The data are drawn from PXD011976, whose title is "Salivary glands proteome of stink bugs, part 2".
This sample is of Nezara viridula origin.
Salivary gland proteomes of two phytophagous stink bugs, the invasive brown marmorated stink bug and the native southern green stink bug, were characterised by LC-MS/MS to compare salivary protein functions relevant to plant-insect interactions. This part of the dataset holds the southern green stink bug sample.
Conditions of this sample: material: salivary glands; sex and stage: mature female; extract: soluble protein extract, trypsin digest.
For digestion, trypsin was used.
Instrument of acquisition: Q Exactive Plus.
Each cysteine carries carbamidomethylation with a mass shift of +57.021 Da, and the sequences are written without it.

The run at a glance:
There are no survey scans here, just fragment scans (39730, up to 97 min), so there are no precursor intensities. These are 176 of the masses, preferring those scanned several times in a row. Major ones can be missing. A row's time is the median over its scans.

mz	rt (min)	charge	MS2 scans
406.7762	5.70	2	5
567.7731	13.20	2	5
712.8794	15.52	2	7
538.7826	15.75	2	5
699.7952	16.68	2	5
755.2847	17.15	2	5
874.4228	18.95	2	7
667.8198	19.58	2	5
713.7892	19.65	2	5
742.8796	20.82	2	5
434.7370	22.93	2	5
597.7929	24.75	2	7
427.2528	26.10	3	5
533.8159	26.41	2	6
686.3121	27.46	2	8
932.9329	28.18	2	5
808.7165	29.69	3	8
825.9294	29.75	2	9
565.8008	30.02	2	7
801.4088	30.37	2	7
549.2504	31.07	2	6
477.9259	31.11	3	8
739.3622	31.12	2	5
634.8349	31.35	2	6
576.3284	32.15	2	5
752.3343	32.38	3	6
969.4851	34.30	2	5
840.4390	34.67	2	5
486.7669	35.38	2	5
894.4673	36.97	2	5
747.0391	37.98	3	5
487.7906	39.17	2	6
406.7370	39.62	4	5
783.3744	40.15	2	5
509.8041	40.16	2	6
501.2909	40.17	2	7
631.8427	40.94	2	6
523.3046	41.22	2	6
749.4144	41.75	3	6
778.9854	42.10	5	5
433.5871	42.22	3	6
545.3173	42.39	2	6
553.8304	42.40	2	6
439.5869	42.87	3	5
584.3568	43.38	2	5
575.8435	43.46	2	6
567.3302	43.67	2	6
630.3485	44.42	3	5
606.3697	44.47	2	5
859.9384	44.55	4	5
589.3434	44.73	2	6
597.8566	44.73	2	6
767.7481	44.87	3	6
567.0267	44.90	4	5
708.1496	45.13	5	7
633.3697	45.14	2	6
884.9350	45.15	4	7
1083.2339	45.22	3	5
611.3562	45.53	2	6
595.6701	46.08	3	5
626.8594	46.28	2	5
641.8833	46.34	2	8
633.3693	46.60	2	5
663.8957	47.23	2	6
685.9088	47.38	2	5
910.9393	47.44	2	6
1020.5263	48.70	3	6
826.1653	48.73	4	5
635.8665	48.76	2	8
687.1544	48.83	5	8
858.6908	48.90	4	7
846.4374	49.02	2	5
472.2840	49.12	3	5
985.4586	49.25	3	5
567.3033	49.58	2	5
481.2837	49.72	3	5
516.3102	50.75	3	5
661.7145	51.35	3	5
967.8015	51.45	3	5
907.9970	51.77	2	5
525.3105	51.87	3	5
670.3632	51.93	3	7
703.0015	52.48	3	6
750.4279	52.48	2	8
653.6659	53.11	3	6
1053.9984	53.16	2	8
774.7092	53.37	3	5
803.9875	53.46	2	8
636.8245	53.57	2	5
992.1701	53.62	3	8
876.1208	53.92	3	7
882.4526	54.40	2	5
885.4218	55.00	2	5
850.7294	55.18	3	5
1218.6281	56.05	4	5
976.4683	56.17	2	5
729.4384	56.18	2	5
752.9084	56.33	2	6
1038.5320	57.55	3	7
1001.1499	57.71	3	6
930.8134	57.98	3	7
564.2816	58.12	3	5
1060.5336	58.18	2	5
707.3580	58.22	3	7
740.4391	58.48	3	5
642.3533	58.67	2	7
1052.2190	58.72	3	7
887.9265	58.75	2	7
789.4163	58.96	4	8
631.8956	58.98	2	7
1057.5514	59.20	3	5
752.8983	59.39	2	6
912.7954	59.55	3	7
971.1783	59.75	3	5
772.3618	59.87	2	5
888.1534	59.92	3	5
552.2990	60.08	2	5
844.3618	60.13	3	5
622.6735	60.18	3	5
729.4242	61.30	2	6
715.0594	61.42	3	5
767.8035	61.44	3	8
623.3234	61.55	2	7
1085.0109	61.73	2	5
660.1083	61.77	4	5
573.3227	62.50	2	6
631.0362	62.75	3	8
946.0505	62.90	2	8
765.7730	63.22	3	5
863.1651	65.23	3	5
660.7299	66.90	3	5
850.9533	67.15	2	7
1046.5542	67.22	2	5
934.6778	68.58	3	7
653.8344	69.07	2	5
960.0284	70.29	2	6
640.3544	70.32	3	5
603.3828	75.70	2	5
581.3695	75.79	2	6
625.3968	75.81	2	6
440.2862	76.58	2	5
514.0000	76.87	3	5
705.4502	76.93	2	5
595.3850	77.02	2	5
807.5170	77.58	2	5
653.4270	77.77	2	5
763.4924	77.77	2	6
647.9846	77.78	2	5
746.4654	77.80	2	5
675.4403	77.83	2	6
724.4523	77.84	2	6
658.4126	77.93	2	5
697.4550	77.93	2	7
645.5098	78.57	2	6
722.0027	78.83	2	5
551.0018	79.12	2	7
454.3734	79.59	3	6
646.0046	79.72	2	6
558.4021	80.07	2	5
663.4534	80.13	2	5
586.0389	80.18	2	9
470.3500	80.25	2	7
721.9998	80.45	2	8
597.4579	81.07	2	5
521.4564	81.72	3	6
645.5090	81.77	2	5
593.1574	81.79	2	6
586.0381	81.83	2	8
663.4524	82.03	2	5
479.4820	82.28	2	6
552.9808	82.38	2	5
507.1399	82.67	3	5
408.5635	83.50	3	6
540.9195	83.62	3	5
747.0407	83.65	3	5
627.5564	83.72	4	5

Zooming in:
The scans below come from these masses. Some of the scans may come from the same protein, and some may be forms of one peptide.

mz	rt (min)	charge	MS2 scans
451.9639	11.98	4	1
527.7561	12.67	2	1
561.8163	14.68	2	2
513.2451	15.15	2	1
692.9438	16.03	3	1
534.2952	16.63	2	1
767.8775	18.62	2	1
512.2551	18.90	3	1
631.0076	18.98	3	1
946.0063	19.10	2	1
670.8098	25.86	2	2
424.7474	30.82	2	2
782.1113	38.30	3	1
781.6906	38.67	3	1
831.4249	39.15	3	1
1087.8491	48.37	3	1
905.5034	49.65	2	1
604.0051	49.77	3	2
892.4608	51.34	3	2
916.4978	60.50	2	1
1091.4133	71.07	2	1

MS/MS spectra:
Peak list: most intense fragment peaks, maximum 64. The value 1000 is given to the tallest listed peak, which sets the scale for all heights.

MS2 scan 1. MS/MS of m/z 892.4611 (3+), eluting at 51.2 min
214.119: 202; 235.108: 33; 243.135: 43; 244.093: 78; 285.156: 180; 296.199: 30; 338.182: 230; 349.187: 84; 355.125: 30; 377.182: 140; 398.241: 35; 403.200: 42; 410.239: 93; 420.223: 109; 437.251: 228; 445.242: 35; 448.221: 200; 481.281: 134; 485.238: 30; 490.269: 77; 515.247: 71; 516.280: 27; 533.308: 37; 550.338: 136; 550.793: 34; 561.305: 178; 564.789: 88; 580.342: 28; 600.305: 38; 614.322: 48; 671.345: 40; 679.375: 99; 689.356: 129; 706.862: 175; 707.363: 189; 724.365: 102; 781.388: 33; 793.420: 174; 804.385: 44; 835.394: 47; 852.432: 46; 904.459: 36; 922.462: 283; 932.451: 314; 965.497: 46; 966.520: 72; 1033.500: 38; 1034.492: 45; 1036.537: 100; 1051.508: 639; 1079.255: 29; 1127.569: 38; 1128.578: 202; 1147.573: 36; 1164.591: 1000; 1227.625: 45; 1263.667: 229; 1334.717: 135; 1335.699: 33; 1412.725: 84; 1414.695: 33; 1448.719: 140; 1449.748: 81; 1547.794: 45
Proposed sequence: AAAYALQDQPVVNAVIEENEIVYR
Match confidence: near certain, 99%
Annotated peaks: b3 214.119, int AY 235.108, int IE 243.135, int QD 244.093, int VNA 285.156, int PVV 296.199, y2 338.182, a4 349.187, b4 377.182, int NAVI 398.241, int PVVN 410.239, y3-NH3 420.223, y3 437.251, b5 448.221, int PVVNA 481.281, int LQDQ 485.238, y4-NH3 533.308, y4 550.338, b6 561.305, int PVVNAV 580.342, b7-H2O 671.345, y5 679.375, b7 689.356, y6 793.420, b8 804.385, y7-H2O 904.459, y7 922.462, b9 932.451, y8-H2O 1033.500, y8-NH3 1034.492, y8 1051.508, b11 1128.578, y9-NH3 1147.573, y9 1164.591, b12 1227.625, y10 1263.667, y11 1334.717, b14 1412.725, y12 1448.719, y13 1547.794

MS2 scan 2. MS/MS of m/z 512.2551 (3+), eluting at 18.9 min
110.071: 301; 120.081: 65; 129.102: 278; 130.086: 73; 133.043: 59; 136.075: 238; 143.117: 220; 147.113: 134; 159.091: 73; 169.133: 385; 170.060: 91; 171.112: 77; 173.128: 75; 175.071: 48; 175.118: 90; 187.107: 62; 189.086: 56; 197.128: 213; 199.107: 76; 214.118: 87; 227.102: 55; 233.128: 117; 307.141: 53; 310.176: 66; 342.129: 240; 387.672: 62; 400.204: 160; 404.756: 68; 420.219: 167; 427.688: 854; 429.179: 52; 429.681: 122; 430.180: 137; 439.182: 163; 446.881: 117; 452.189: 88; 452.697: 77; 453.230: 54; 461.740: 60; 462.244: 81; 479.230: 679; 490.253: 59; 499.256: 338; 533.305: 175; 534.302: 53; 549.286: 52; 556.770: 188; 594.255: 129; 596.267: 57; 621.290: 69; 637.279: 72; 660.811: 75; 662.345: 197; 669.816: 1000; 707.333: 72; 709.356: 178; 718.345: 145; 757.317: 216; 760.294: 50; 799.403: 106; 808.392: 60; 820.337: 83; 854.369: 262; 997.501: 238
Proposed sequence: VPPEDPTHEISGTR
Match confidence: near certain, 99%
Annotated peaks: immonium H 110.071, a2 169.133, y1 175.118, b2 197.128, int PED 342.129, y7++ 400.204, y4 420.219, int PPED 439.182, y12+++ 446.881, y13+++ 479.230, y9-H2O++ 490.253, y9++ 499.256, y5 533.305, y10++ 556.770, y11++ 621.290, int PPEDPT 637.279, y12-H2O++ 660.811, y6 662.345, y12++ 669.816, y13++ 718.345, y7 799.403, y9 997.501

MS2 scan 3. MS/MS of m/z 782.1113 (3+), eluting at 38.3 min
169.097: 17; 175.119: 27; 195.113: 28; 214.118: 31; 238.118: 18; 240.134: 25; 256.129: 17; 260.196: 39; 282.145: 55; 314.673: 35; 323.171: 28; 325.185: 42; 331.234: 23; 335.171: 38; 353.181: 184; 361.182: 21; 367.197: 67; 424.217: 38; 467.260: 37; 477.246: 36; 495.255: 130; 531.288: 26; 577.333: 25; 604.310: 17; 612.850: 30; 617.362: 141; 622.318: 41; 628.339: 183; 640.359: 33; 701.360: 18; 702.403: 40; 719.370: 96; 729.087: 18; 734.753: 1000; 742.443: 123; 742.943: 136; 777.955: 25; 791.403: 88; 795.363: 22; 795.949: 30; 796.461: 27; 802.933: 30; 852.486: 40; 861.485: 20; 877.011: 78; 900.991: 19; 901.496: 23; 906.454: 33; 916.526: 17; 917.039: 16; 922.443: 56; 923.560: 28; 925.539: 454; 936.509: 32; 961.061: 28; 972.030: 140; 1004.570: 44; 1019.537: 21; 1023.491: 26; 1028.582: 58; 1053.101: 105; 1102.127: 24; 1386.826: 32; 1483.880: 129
Proposed sequence: AAPPSAPPTAPPPIRPPMPVAAIK
Match confidence: very likely, 90%
Annotated peaks: int PSA-H2O 238.118, b3 240.134, int PSA 256.129, y2 260.196, int PPS 282.145, y3 331.234, int APPS 353.181, int APPT 367.197, b5 424.217, a6 467.260, b6-H2O 477.246, b6 495.255, y21+++ 702.403, y22+++ 734.753, y14++ 742.443, y14++ M+1 742.943, y15++ 777.955, y17++ 877.011, y18-H2O++ 916.526, y18++ 925.539, y19++ 961.061, b20++ 972.030, y20++ 1004.570, y21++ 1053.101, y13 1386.826, y14 1483.880

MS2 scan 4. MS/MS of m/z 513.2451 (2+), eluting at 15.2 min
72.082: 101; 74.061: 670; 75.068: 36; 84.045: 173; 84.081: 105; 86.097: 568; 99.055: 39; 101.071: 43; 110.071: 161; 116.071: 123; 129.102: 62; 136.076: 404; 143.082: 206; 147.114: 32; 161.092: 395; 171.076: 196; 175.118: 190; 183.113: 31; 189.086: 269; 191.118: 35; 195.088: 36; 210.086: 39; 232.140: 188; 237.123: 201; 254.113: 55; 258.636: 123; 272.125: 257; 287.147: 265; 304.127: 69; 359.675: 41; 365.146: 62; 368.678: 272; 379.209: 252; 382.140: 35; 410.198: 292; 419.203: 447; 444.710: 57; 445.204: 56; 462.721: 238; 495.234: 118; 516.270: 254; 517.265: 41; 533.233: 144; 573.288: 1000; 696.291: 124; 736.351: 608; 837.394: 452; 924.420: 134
Proposed sequence: TSTYGHFGR
Match confidence: near certain, 99%
Annotated peaks: a1 74.061, immonium H 110.071, immonium Y 136.076, a2 161.092, b2-H2O 171.076, y1 175.118, b2 189.086, int GH 195.088, y2 232.140, y4++ 258.636, b3-H2O 272.125, y5++ 287.147, y6++ 368.678, y3 379.209, y7-H2O++ 410.198, y7++ 419.203, y8++ 462.721, y4 516.270, y5 573.288, y6 736.351, y7 837.394, y8 924.420

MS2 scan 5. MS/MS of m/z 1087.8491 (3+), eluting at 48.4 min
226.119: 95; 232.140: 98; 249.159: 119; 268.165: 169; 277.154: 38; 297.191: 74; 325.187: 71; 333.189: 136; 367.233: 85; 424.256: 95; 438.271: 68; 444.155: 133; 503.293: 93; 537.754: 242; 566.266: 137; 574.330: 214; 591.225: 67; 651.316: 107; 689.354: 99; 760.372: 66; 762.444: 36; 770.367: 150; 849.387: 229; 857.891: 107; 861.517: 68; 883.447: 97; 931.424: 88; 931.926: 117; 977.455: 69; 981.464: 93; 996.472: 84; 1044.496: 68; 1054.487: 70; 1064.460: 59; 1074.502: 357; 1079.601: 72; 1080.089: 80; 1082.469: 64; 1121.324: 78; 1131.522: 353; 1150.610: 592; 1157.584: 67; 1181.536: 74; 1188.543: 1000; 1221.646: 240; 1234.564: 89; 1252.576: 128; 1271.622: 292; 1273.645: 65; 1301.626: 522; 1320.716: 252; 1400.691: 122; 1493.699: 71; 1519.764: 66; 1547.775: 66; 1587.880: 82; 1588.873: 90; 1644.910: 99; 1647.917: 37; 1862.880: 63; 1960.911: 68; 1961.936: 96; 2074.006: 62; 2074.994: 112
Proposed sequence: YLDSDTIVHINPCGEFVLGGPQCDAGLTGR
Match confidence: near certain, 99%
Annotated peaks: int PQ 226.119, y2 232.140, a2 249.159, b2 277.154, int INP 325.187, y3 333.189, int PCGE 444.155, y5 503.293, y10++ 537.754, y11++ 566.266, y6 574.330, int PCGEF 591.225, y13++ 651.316, y7 689.354, y8 849.387, b15++ 857.891, b16++ 931.424, b16++ M+1 931.926, y9 977.455, b9 1044.496, y10 1074.502, y11 1131.522, b10 1157.584, y12 1188.543, b11 1271.622, y13 1301.626, y14 1400.691, y15 1547.775, b17 1960.911, b18 2074.006, b18 M+1 2074.994

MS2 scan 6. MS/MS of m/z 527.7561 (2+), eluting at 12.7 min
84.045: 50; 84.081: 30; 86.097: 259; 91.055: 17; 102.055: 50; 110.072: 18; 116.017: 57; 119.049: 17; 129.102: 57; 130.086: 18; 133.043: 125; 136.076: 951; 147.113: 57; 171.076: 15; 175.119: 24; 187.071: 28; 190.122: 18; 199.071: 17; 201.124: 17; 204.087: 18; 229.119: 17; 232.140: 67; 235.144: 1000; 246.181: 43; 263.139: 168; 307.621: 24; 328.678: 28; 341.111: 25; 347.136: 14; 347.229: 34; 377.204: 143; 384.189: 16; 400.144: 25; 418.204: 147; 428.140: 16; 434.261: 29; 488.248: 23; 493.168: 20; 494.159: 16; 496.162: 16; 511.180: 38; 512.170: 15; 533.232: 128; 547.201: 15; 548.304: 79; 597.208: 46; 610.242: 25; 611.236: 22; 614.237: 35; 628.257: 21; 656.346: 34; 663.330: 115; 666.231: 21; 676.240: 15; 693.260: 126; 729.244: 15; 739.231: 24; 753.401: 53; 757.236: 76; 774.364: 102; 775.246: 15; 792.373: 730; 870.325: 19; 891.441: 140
Proposed sequence: YVEDNSTVK
Match confidence: near certain, 99%
Annotated peaks: immonium E-H2O 84.045, immonium K-NH3 84.081, immonium E 102.055, y1-H2O 129.102, y1-NH3 130.086, immonium Y 136.076, y1 147.113, int TV 201.124, int VE 229.119, a2 235.144, y2 246.181, b2 263.139, y3 347.229, y4 434.261, y5 548.304, y6 663.330, y7-H2O 774.364, y7 792.373, y8 891.441

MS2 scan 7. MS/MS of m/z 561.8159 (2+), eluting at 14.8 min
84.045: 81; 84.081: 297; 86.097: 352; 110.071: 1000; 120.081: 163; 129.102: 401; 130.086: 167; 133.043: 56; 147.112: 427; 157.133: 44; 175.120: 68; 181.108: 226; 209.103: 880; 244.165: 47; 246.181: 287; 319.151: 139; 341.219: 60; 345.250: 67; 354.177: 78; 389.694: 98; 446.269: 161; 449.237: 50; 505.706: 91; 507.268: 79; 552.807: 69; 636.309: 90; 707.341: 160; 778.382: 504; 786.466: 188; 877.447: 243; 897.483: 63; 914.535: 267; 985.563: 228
Proposed sequence: HAQAVEAAVVK
Match confidence: near certain, 99%
Annotated peaks: immonium E-H2O 84.045, immonium K-NH3 84.081, immonium H 110.071, y1-H2O 129.102, y1-NH3 130.086, y1 147.112, a2 181.108, b2 209.103, y5++ 244.165, y2 246.181, b3-H2O 319.151, int AAVV 341.219, y3 345.250, b7++ 354.177, b8++ 389.694, b5 507.268, precursor-H2O++ 552.807, b6 636.309, b7 707.341, b8 778.382, y8 786.466, b9 877.447, y9 914.535, y10 985.563

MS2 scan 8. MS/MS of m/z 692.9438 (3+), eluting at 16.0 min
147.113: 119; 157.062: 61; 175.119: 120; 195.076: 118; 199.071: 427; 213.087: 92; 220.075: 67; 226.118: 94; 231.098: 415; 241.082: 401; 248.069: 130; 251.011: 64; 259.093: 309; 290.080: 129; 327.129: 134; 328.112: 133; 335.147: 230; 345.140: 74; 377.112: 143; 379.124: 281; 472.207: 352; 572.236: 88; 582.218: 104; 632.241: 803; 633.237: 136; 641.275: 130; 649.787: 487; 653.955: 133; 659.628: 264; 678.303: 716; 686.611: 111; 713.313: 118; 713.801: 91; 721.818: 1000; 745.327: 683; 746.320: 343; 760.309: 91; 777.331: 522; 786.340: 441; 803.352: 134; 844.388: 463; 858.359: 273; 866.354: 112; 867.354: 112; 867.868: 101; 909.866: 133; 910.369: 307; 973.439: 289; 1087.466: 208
Proposed sequence: EESCESGPNNEVICHCR
Match confidence: near certain, 99%
Annotated peaks: y1 175.119, int SC-CO 220.075, a2 231.098, b2-H2O 241.082, int SC 248.069, b2 259.093, int CE 290.080, b3-H2O 328.112, y2 335.147, int ESC 377.112, y3 472.207, y4 632.241, y10-NH3++ 641.275, y10++ 649.787, y11++ 678.303, y12-NH3++ 713.313, y12++ 721.818, y5 745.327, y13-H2O++ 777.331, y13++ 786.340, y6 844.388, y14++ 866.354, y15++ 909.866, y7 973.439, y8 1087.466

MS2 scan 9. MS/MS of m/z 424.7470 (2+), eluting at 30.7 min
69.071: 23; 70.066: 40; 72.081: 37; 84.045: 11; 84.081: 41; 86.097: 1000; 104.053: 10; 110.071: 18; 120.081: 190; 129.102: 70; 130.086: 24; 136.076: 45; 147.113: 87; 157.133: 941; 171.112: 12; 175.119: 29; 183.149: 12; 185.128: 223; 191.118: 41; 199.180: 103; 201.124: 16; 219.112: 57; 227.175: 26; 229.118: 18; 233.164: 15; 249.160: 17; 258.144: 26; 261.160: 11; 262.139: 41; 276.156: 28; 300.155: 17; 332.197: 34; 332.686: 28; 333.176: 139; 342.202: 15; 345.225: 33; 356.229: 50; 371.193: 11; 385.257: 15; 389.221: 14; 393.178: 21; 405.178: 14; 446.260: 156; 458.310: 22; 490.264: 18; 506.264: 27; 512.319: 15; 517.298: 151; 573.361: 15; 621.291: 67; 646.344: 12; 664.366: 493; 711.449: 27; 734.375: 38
Proposed sequence: AIFALGEK
Match confidence: near certain, 99%
Annotated peaks: immonium E-H2O 84.045, immonium K-NH3 84.081, immonium L/I 86.097, immonium F 120.081, y1-H2O 129.102, y1-NH3 130.086, y1 147.113, a2 157.133, int LG 171.112, b2 185.128, int FA-CO 191.118, int FA 219.112, int IF-CO 233.164, y2-H2O 258.144, int IF 261.160, y2 276.156, int LGE 300.155, b3 332.197, y6++ 332.686, y3 333.176, int ALGE 371.193, int FALG 389.221, y4 446.260, y5 517.298, y6 664.366

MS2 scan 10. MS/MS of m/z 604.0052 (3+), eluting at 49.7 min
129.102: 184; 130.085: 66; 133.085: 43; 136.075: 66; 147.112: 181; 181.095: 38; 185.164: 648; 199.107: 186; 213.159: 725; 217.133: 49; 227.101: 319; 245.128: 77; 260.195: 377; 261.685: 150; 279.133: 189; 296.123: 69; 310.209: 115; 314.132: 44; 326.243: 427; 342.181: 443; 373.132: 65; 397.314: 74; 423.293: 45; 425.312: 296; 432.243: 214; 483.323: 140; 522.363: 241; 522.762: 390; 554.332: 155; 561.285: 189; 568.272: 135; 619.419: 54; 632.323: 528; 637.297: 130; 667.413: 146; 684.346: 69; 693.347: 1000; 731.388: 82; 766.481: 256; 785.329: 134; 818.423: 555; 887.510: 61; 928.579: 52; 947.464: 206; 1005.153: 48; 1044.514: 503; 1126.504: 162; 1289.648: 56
Proposed sequence: IVIVPPFPESVAEGDLK
Match confidence: near certain, 99%
Annotated peaks: y1-H2O 129.102, y1-NH3 130.085, y1 147.112, a2 185.164, int PE-CO 199.107, b2 213.159, int PF-CO 217.133, int PE 227.101, int PF 245.128, y2 260.195, int PES-H2O 296.123, int IVP 310.209, int PES 314.132, b3 326.243, int PPF 342.181, int AEGD 373.132, a4 397.314, b4 425.312, y4 432.243, b5 522.363, y10++ 522.762, y5 561.285, int PPFPE 568.272, b6 619.419, y6 632.323, y13-H2O++ 684.346, y13++ 693.347, y7 731.388, b7 766.481, y8 818.423, y9 947.464, y10 1044.514

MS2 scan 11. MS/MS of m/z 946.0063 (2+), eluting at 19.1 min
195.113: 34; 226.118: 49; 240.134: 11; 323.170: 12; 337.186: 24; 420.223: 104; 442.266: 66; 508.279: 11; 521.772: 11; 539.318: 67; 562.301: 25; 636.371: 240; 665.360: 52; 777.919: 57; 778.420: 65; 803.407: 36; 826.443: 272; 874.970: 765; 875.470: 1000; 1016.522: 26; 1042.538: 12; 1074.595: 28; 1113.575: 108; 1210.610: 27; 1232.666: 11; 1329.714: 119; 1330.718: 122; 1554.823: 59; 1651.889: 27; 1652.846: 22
Proposed sequence: AAPPPQPSAGAPAAAPPPPTK
Match confidence: near certain, 99%
Annotated peaks: int PP 195.113, int PQ 226.118, b3 240.134, int PPQ 323.170, b4 337.186, int PPPQ 420.223, y4 442.266, y5 539.318, b6 562.301, y6 636.371, y15++ 665.360, y17++ 777.919, y17++ M+1 778.420, y18++ 826.443, y19++ 874.970, y19++ M+1 875.470, b12 1042.538, y12 1074.595, b13 1113.575, y14 1232.666, y15 1329.714, y15 M+1 1330.718, y17 1554.823, y18 1651.889

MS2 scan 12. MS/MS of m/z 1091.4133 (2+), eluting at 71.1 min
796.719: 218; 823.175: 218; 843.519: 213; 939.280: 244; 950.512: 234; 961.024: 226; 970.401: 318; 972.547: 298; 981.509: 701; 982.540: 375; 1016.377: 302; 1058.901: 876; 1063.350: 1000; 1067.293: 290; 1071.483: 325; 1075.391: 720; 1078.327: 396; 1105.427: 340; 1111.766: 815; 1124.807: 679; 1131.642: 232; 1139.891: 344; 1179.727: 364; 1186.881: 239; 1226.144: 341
Proposed sequence: no confident match

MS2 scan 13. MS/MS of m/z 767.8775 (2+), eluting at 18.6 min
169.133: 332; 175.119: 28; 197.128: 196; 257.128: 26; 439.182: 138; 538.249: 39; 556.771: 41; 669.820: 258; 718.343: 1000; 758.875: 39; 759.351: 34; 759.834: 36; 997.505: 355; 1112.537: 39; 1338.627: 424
The same neutral mass as scan 2, in a different charge state and at about the same time. Shared peaks include that scan's b2, y1, y9, y10++, y12++ and y13++.
Proposed sequence: VPPEDPTHEISGTR
Match confidence: very likely, 90%
Annotated peaks: a2 169.133, y1 175.119, b2 197.128, int PPED 439.182, b5 538.249, y10++ 556.771, y12++ 669.820, y13++ 718.343, precursor-H2O++ 758.875, y9 997.505, y10 1112.537, y12 1338.627

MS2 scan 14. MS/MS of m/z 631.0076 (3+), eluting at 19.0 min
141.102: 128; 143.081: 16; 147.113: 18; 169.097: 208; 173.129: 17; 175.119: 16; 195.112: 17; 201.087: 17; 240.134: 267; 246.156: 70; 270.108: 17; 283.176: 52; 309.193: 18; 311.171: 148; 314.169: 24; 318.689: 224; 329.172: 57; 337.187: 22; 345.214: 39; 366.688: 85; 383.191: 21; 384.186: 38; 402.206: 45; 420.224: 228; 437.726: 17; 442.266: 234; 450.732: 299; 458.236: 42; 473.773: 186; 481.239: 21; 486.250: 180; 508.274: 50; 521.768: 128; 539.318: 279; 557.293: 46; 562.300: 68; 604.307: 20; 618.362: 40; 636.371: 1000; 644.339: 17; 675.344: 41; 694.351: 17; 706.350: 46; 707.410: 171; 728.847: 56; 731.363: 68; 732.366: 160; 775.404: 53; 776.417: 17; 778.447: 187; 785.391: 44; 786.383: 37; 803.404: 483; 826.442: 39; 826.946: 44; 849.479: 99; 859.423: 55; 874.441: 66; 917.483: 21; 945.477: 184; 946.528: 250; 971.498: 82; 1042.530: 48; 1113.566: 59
The same neutral mass as scan 11, in a different charge state and at about the same time. Shared peaks include that scan's b4, b6, b12, b13, y4, y5, y6 and y18++.
Proposed sequence: AAPPPQPSAGAPAAAPPPPTK
Match confidence: near certain, 98%
Annotated peaks: int AP-CO 141.102, b2 143.081, y1 147.113, int AP 169.097, int PP 195.112, b3 240.134, a4 309.193, int APAA 311.171, y6++ 318.689, b4 337.187, y3 345.214, int QPSA 384.186, int PPPQ 420.224, y4 442.266, y10++ 473.773, int PQPSA 481.239, y5 539.318, b6 562.300, int PPPQPS 604.307, y6-H2O 618.362, y6 636.371, y7 707.410, y8 778.447, y18++ 826.442, y18++ M+1 826.946, y9 849.479, b10 874.441, a11 917.483, b11 945.477, y10 946.528, b12 1042.530, b13 1113.566
Likely also present: AESIQSSVPDAR, charge 2, m/z 630.31; its peaks: y1 175.119, b2 201.087, y2 246.156, y4 458.236, y6 644.339, y7 731.363, y8 859.423

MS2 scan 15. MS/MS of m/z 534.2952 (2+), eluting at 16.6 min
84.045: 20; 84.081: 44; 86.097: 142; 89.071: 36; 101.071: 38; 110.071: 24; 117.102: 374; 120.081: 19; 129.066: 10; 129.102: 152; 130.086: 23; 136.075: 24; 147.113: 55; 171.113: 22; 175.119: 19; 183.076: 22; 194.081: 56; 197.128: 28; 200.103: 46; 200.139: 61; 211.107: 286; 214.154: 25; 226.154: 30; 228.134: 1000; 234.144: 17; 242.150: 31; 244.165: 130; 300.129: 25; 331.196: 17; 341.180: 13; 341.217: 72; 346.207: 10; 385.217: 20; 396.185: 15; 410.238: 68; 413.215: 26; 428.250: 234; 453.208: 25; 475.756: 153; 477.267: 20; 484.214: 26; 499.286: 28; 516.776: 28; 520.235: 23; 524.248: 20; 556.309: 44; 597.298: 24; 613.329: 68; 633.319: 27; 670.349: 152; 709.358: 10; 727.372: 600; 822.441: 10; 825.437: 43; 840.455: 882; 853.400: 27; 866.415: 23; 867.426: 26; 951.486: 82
Proposed sequence: VQLGGGGAPSPK
Match confidence: near certain, 99%
Annotated peaks: immonium Q-NH3 84.045, immonium K-NH3 84.081, immonium L/I 86.097, immonium Q 101.071, int GA 129.066, y1-H2O 129.102, y1-NH3 130.086, y1 147.113, int LG 171.113, a2 200.139, b2-NH3 211.107, int QL-CO 214.154, y2-H2O 226.154, b2 228.134, int QL 242.150, y2 244.165, y3 331.196, b3 341.217, y4-H2O 410.238, y4 428.250, y11-H2O++ 475.756, y5 499.286, y6 556.309, y7 613.329, y8 670.349, y9-H2O 709.358, y9 727.372, y10-H2O 822.441, y10 840.455, y11-NH3 951.486

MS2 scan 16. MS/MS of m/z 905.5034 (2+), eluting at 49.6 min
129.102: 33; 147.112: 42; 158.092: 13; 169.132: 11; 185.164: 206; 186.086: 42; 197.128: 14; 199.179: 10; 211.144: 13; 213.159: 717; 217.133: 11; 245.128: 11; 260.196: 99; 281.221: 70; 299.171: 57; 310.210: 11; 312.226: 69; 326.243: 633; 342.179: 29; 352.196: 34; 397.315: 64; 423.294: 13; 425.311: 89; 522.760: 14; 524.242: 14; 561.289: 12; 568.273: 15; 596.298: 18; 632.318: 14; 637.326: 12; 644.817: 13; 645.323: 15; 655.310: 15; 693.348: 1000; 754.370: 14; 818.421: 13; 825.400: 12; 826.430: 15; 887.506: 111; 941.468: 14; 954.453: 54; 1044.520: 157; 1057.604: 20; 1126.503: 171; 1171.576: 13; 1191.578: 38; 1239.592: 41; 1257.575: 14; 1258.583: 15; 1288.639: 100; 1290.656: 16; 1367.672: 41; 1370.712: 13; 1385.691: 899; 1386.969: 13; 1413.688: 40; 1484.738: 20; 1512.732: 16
The same neutral mass as scan 10, in a different charge state and at about the same time. Recurring here: scan 10's y1, y2, y5, y6, y8, y10, y10++ and y13++.
Proposed sequence: IVIVPPFPESVAEGDLK
Match confidence: near certain, 99%
Annotated peaks: y1-H2O 129.102, y1 147.112, int VP-CO 169.132, a2 185.164, int VP 197.128, b2 213.159, int PF-CO 217.133, int PF 245.128, y2 260.196, int IVP 310.210, int VIV 312.226, b3 326.243, int PPF 342.179, a4 397.315, b4 425.311, y10++ 522.760, y5 561.289, int PPFPE 568.273, y11++ 596.298, y6 632.318, y12++ 644.817, y12++ M+1 645.323, int PPFPES 655.310, y13++ 693.348, y8 818.421, y10 1044.520, y11 1191.578, y12 1288.639, y13-H2O 1367.672, y13 1385.691

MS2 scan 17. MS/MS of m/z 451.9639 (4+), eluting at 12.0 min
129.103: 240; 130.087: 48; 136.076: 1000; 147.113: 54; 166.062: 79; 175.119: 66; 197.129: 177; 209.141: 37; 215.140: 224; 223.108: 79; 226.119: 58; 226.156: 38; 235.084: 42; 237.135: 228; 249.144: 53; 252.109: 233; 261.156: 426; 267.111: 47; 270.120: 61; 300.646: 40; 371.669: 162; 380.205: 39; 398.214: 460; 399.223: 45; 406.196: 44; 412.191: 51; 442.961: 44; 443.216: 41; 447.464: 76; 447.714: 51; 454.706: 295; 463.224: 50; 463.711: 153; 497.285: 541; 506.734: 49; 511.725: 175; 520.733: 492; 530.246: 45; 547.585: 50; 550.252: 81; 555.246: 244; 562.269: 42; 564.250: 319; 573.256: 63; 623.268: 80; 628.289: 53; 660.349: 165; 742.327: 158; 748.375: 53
Proposed sequence: ELEHHGGPSNSYVHNK
Match confidence: very likely, 90%
Annotated peaks: y1-H2O 129.103, y1-NH3 130.087, immonium Y 136.076, y1 147.113, int VH-CO 209.141, a2 215.140, int VH 237.135, y4++ 249.144, int HN 252.109, y2 261.156, int EH 267.111, b7-H2O++ 371.669, y3-H2O 380.205, y3 398.214, precursor-H2O++++ 447.464, precursor-NH3++++ 447.714, b9-H2O++ 463.711, y4 497.285, b10-H2O++ 520.733, b11-H2O++ 564.250, b11++ 573.256, b5-H2O 628.289, y5 660.349, b7-H2O 742.327

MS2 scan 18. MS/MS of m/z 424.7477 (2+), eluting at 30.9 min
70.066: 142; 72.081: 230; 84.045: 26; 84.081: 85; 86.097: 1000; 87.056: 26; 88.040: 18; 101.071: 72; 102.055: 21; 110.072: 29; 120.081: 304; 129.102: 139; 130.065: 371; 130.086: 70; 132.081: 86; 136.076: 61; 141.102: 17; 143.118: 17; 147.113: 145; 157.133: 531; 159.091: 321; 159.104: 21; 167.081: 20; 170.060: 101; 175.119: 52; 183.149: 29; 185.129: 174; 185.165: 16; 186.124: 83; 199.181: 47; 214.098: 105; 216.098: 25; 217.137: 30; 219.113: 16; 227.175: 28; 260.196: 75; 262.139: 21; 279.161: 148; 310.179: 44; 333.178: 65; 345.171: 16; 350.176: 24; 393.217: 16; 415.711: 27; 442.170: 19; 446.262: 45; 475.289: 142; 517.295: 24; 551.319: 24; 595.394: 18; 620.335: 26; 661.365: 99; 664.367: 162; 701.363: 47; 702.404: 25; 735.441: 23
Same precursor as scan 9 and at about the same time. Shared peaks include scan 9's b2, y1, y3, y4, y5 and y6.
Proposed sequence: AIFALGEK
Match confidence: near certain, 98%
Annotated peaks: immonium E-H2O 84.045, immonium K-NH3 84.081, immonium L/I 86.097, immonium E 102.055, immonium F 120.081, y1-H2O 129.102, y1-NH3 130.086, y1 147.113, a2 157.133, b2 185.129, int FA 219.113, y3 333.178, y4 446.262, y5 517.295, y6 664.367

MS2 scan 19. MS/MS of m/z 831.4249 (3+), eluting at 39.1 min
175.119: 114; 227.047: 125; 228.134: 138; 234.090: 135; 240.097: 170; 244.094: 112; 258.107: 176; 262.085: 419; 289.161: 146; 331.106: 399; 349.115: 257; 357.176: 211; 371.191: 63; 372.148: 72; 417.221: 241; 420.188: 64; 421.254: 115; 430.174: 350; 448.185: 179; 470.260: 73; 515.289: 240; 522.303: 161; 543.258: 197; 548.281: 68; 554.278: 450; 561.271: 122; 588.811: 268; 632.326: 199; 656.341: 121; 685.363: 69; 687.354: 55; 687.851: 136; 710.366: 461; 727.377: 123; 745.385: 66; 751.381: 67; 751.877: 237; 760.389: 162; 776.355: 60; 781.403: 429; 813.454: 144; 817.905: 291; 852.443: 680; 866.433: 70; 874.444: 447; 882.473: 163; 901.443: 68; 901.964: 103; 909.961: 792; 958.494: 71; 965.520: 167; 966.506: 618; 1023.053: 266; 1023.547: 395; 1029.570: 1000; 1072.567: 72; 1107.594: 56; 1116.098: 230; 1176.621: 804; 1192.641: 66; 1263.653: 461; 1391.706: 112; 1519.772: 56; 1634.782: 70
Proposed sequence: TCSVLLALDQQSPNIAAGVHQNR
Match confidence: near certain, 99%
Annotated peaks: y1 175.119, int NI 228.134, a2 234.090, int DQ 244.094, b2 262.085, y2 289.161, b3-H2O 331.106, b3 349.115, int LDQ 357.176, int DQQ 372.148, y3 417.221, a4 420.188, b4-H2O 430.174, b4 448.185, b5-H2O 543.258, y4 554.278, b5 561.271, y11++ 588.811, y12++ 632.326, b6-H2O 656.341, y13-H2O++ 687.354, y13-NH3++ 687.851, y6 710.366, b7-H2O 727.377, b7 745.385, y14-H2O++ 751.381, y14-NH3++ 751.877, y14++ 760.389, y7 781.403, y15++ 817.905, y8 852.443, y16++ 874.444, y17-NH3++ 901.443, y17++ 909.961, y9 965.520, y18++ 966.506, y19++ 1023.053, y19++ M+1 1023.547, y20++ 1072.567, y21-NH3++ 1107.594, y21++ 1116.098, y11 1176.621, y12 1263.653, y13 1391.706, y14 1519.772, y15 1634.782

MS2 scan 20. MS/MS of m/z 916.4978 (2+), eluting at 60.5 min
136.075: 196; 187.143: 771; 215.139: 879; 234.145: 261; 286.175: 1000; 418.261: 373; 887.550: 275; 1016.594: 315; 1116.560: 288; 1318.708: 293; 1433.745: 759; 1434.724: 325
Proposed sequence: TLALDGNMETALLAALSK
Match confidence: very likely, 90%
Annotated peaks: a2 187.143, b2 215.139, y2 234.145, b3 286.175, y4 418.261, y9 887.550, y10 1016.594, y13 1318.708, y14 1433.745

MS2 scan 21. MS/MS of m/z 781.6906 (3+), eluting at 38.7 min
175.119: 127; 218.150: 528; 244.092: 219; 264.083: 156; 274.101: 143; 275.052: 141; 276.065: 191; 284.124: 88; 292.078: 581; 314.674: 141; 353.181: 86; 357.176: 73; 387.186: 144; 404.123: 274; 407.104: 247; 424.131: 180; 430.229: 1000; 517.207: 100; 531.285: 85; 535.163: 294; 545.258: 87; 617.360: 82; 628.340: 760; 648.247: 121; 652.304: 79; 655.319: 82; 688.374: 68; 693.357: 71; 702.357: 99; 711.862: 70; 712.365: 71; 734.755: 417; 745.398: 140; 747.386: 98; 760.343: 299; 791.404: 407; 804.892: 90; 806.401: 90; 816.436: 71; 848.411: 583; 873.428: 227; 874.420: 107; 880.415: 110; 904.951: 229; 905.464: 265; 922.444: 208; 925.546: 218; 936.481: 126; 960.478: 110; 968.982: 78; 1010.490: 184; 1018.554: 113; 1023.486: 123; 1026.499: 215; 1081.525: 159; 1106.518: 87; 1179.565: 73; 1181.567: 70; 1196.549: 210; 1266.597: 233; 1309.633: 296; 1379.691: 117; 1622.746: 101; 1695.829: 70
Proposed sequence: MCDQISDAILDAHLSQDPDAK
Match confidence: near certain, 99%
Annotated peaks: y2 218.150, int DQ 244.092, a2 264.083, int SDA 274.101, int CD 276.065, int PDA 284.124, b2 292.078, int DQI 357.176, int ISDA 387.186, int CDQ 404.123, b3 407.104, y4 430.229, int CDQI 517.207, b4 535.163, y5 545.258, b5 648.247, y12++ 655.319, y13++ 711.862, y13++ M+1 712.365, y14++ 747.386, y7 760.343, y15++ 804.892, y16++ 848.411, y8 873.428, y17++ 904.951, y18-NH3++ 960.478, y18++ 968.982, y9 1010.490, y19++ 1026.499, y10 1081.525, y20++ 1106.518, y11 1196.549, y12 1309.633, y16 1695.829

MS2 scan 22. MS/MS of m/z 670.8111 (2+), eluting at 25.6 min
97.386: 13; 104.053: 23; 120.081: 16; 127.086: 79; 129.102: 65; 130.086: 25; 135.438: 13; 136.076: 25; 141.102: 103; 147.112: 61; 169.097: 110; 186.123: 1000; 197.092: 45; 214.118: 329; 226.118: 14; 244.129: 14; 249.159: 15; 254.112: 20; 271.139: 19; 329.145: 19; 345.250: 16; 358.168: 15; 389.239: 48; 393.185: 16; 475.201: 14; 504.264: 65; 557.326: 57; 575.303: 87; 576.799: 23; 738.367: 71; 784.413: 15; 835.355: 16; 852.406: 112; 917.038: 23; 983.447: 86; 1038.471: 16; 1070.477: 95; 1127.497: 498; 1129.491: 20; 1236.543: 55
Proposed sequence: NVGSMNYADIEK
Match confidence: near certain, 99%
Annotated peaks: immonium M 104.053, y1-H2O 129.102, y1-NH3 130.086, immonium Y 136.076, y1 147.112, a2 186.123, b2-NH3 197.092, b2 214.118, int VGS-H2O 226.118, int VGS 244.129, b3-NH3 254.112, b3 271.139, b4 358.168, y3 389.239, y4 504.264, y5 575.303, y6 738.367, y7 852.406, y8 983.447, y9 1070.477, y10 1127.497

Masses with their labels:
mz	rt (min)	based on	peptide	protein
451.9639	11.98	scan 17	ELEHHGGPSNSYVHNK	Pericentriolar material 1 protein (A0A9P0E0V6)
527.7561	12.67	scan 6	YVEDNSTVK	Dihydrolipoyllysine-residue succinyltransferase component of 2-oxoglutarate dehydrogenase complex, mitochondrial (A0A9P0EA78)
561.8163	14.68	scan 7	HAQAVEAAVVK	Dihydrolipoyllysine-residue succinyltransferase component of 2-oxoglutarate dehydrogenase complex, mitochondrial (A0A9P0EA78)
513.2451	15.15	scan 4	TSTYGHFGR	S-adenosylmethionine synthase (A0A9P0HPT2)
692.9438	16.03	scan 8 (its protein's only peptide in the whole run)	EESCESGPNNEVICHCR	Basement membrane-specific heparan sulfate proteoglycan core protein (A0A9P0H4J8) (rests on one peptide)
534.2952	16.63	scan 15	VQLGGGGAPSPK	Dihydrolipoyllysine-residue succinyltransferase component of 2-oxoglutarate dehydrogenase complex, mitochondrial (A0A9P0EA78)
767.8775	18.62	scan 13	VPPEDPTHEISGTR	Dihydrolipoyllysine-residue succinyltransferase component of 2-oxoglutarate dehydrogenase complex, mitochondrial (A0A9P0EA78)
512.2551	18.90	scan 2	VPPEDPTHEISGTR	Dihydrolipoyllysine-residue succinyltransferase component of 2-oxoglutarate dehydrogenase complex, mitochondrial (A0A9P0EA78)
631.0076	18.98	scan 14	AAPPPQPSAGAPAAAPPPPTK	Dihydrolipoyllysine-residue succinyltransferase component of 2-oxoglutarate dehydrogenase complex, mitochondrial (A0A9P0EA78)
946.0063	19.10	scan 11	AAPPPQPSAGAPAAAPPPPTK	Dihydrolipoyllysine-residue succinyltransferase component of 2-oxoglutarate dehydrogenase complex, mitochondrial (A0A9P0EA78)
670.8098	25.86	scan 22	NVGSMNYADIEK	Dihydrolipoyllysine-residue succinyltransferase component of 2-oxoglutarate dehydrogenase complex, mitochondrial (A0A9P0EA78)
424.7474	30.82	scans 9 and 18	AIFALGEK	Dihydrolipoyllysine-residue succinyltransferase component of 2-oxoglutarate dehydrogenase complex, mitochondrial (A0A9P0EA78)
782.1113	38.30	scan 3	AAPPSAPPTAPPPIRPPMPVAAIK	Dihydrolipoyllysine-residue succinyltransferase component of 2-oxoglutarate dehydrogenase complex, mitochondrial (A0A9P0EA78)
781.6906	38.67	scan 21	MCDQISDAILDAHLSQDPDAK	S-adenosylmethionine synthase (A0A9P0HPT2)
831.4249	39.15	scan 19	TCSVLLALDQQSPNIAAGVHQNR	S-adenosylmethionine synthase (A0A9P0HPT2)
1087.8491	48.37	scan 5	YLDSDTIVHINPCGEFVLGGPQCDAGLTGR	S-adenosylmethionine synthase (A0A9P0HPT2)
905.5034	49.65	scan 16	IVIVPPFPESVAEGDLK	Dihydrolipoyllysine-residue succinyltransferase component of 2-oxoglutarate dehydrogenase complex, mitochondrial (A0A9P0EA78)
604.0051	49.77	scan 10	IVIVPPFPESVAEGDLK	Dihydrolipoyllysine-residue succinyltransferase component of 2-oxoglutarate dehydrogenase complex, mitochondrial (A0A9P0EA78)
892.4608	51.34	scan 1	AAAYALQDQPVVNAVIEENEIVYR	Dihydrolipoyllysine-residue succinyltransferase component of 2-oxoglutarate dehydrogenase complex, mitochondrial (A0A9P0EA78)
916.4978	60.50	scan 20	TLALDGNMETALLAALSK	Pericentriolar material 1 protein (A0A9P0E0V6)
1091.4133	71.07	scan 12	unassigned	-

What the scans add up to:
- Scans 1, 2, 3, 6, 7, 9, 10, 11, 13, 14, 15, 16, 18 and 22: 10 peptides of Dihydrolipoyllysine-residue succinyltransferase component of 2-oxoglutarate dehydrogenase complex, mitochondrial (NEZAVI_LOCUS3552, A0A9P0EA78). These scans cover residues 82-98, 137-145, 153-164, 174-243, 310-333 and 355-374 of its 474 residues.
- Scans 4, 5, 19 and 21: 4 peptides of S-adenosylmethionine synthase (NEZAVI_LOCUS13976, A0A9P0HPT2). These scans cover residues 41-61, 111-133, 243-272 and 382-390 of its 403 residues.
- Scans 17 and 20: 2 peptides of Pericentriolar material 1 protein (NEZAVI_LOCUS397, A0A9P0E0V6). These scans cover residues 317-332 and 861-878 of its 996 residues.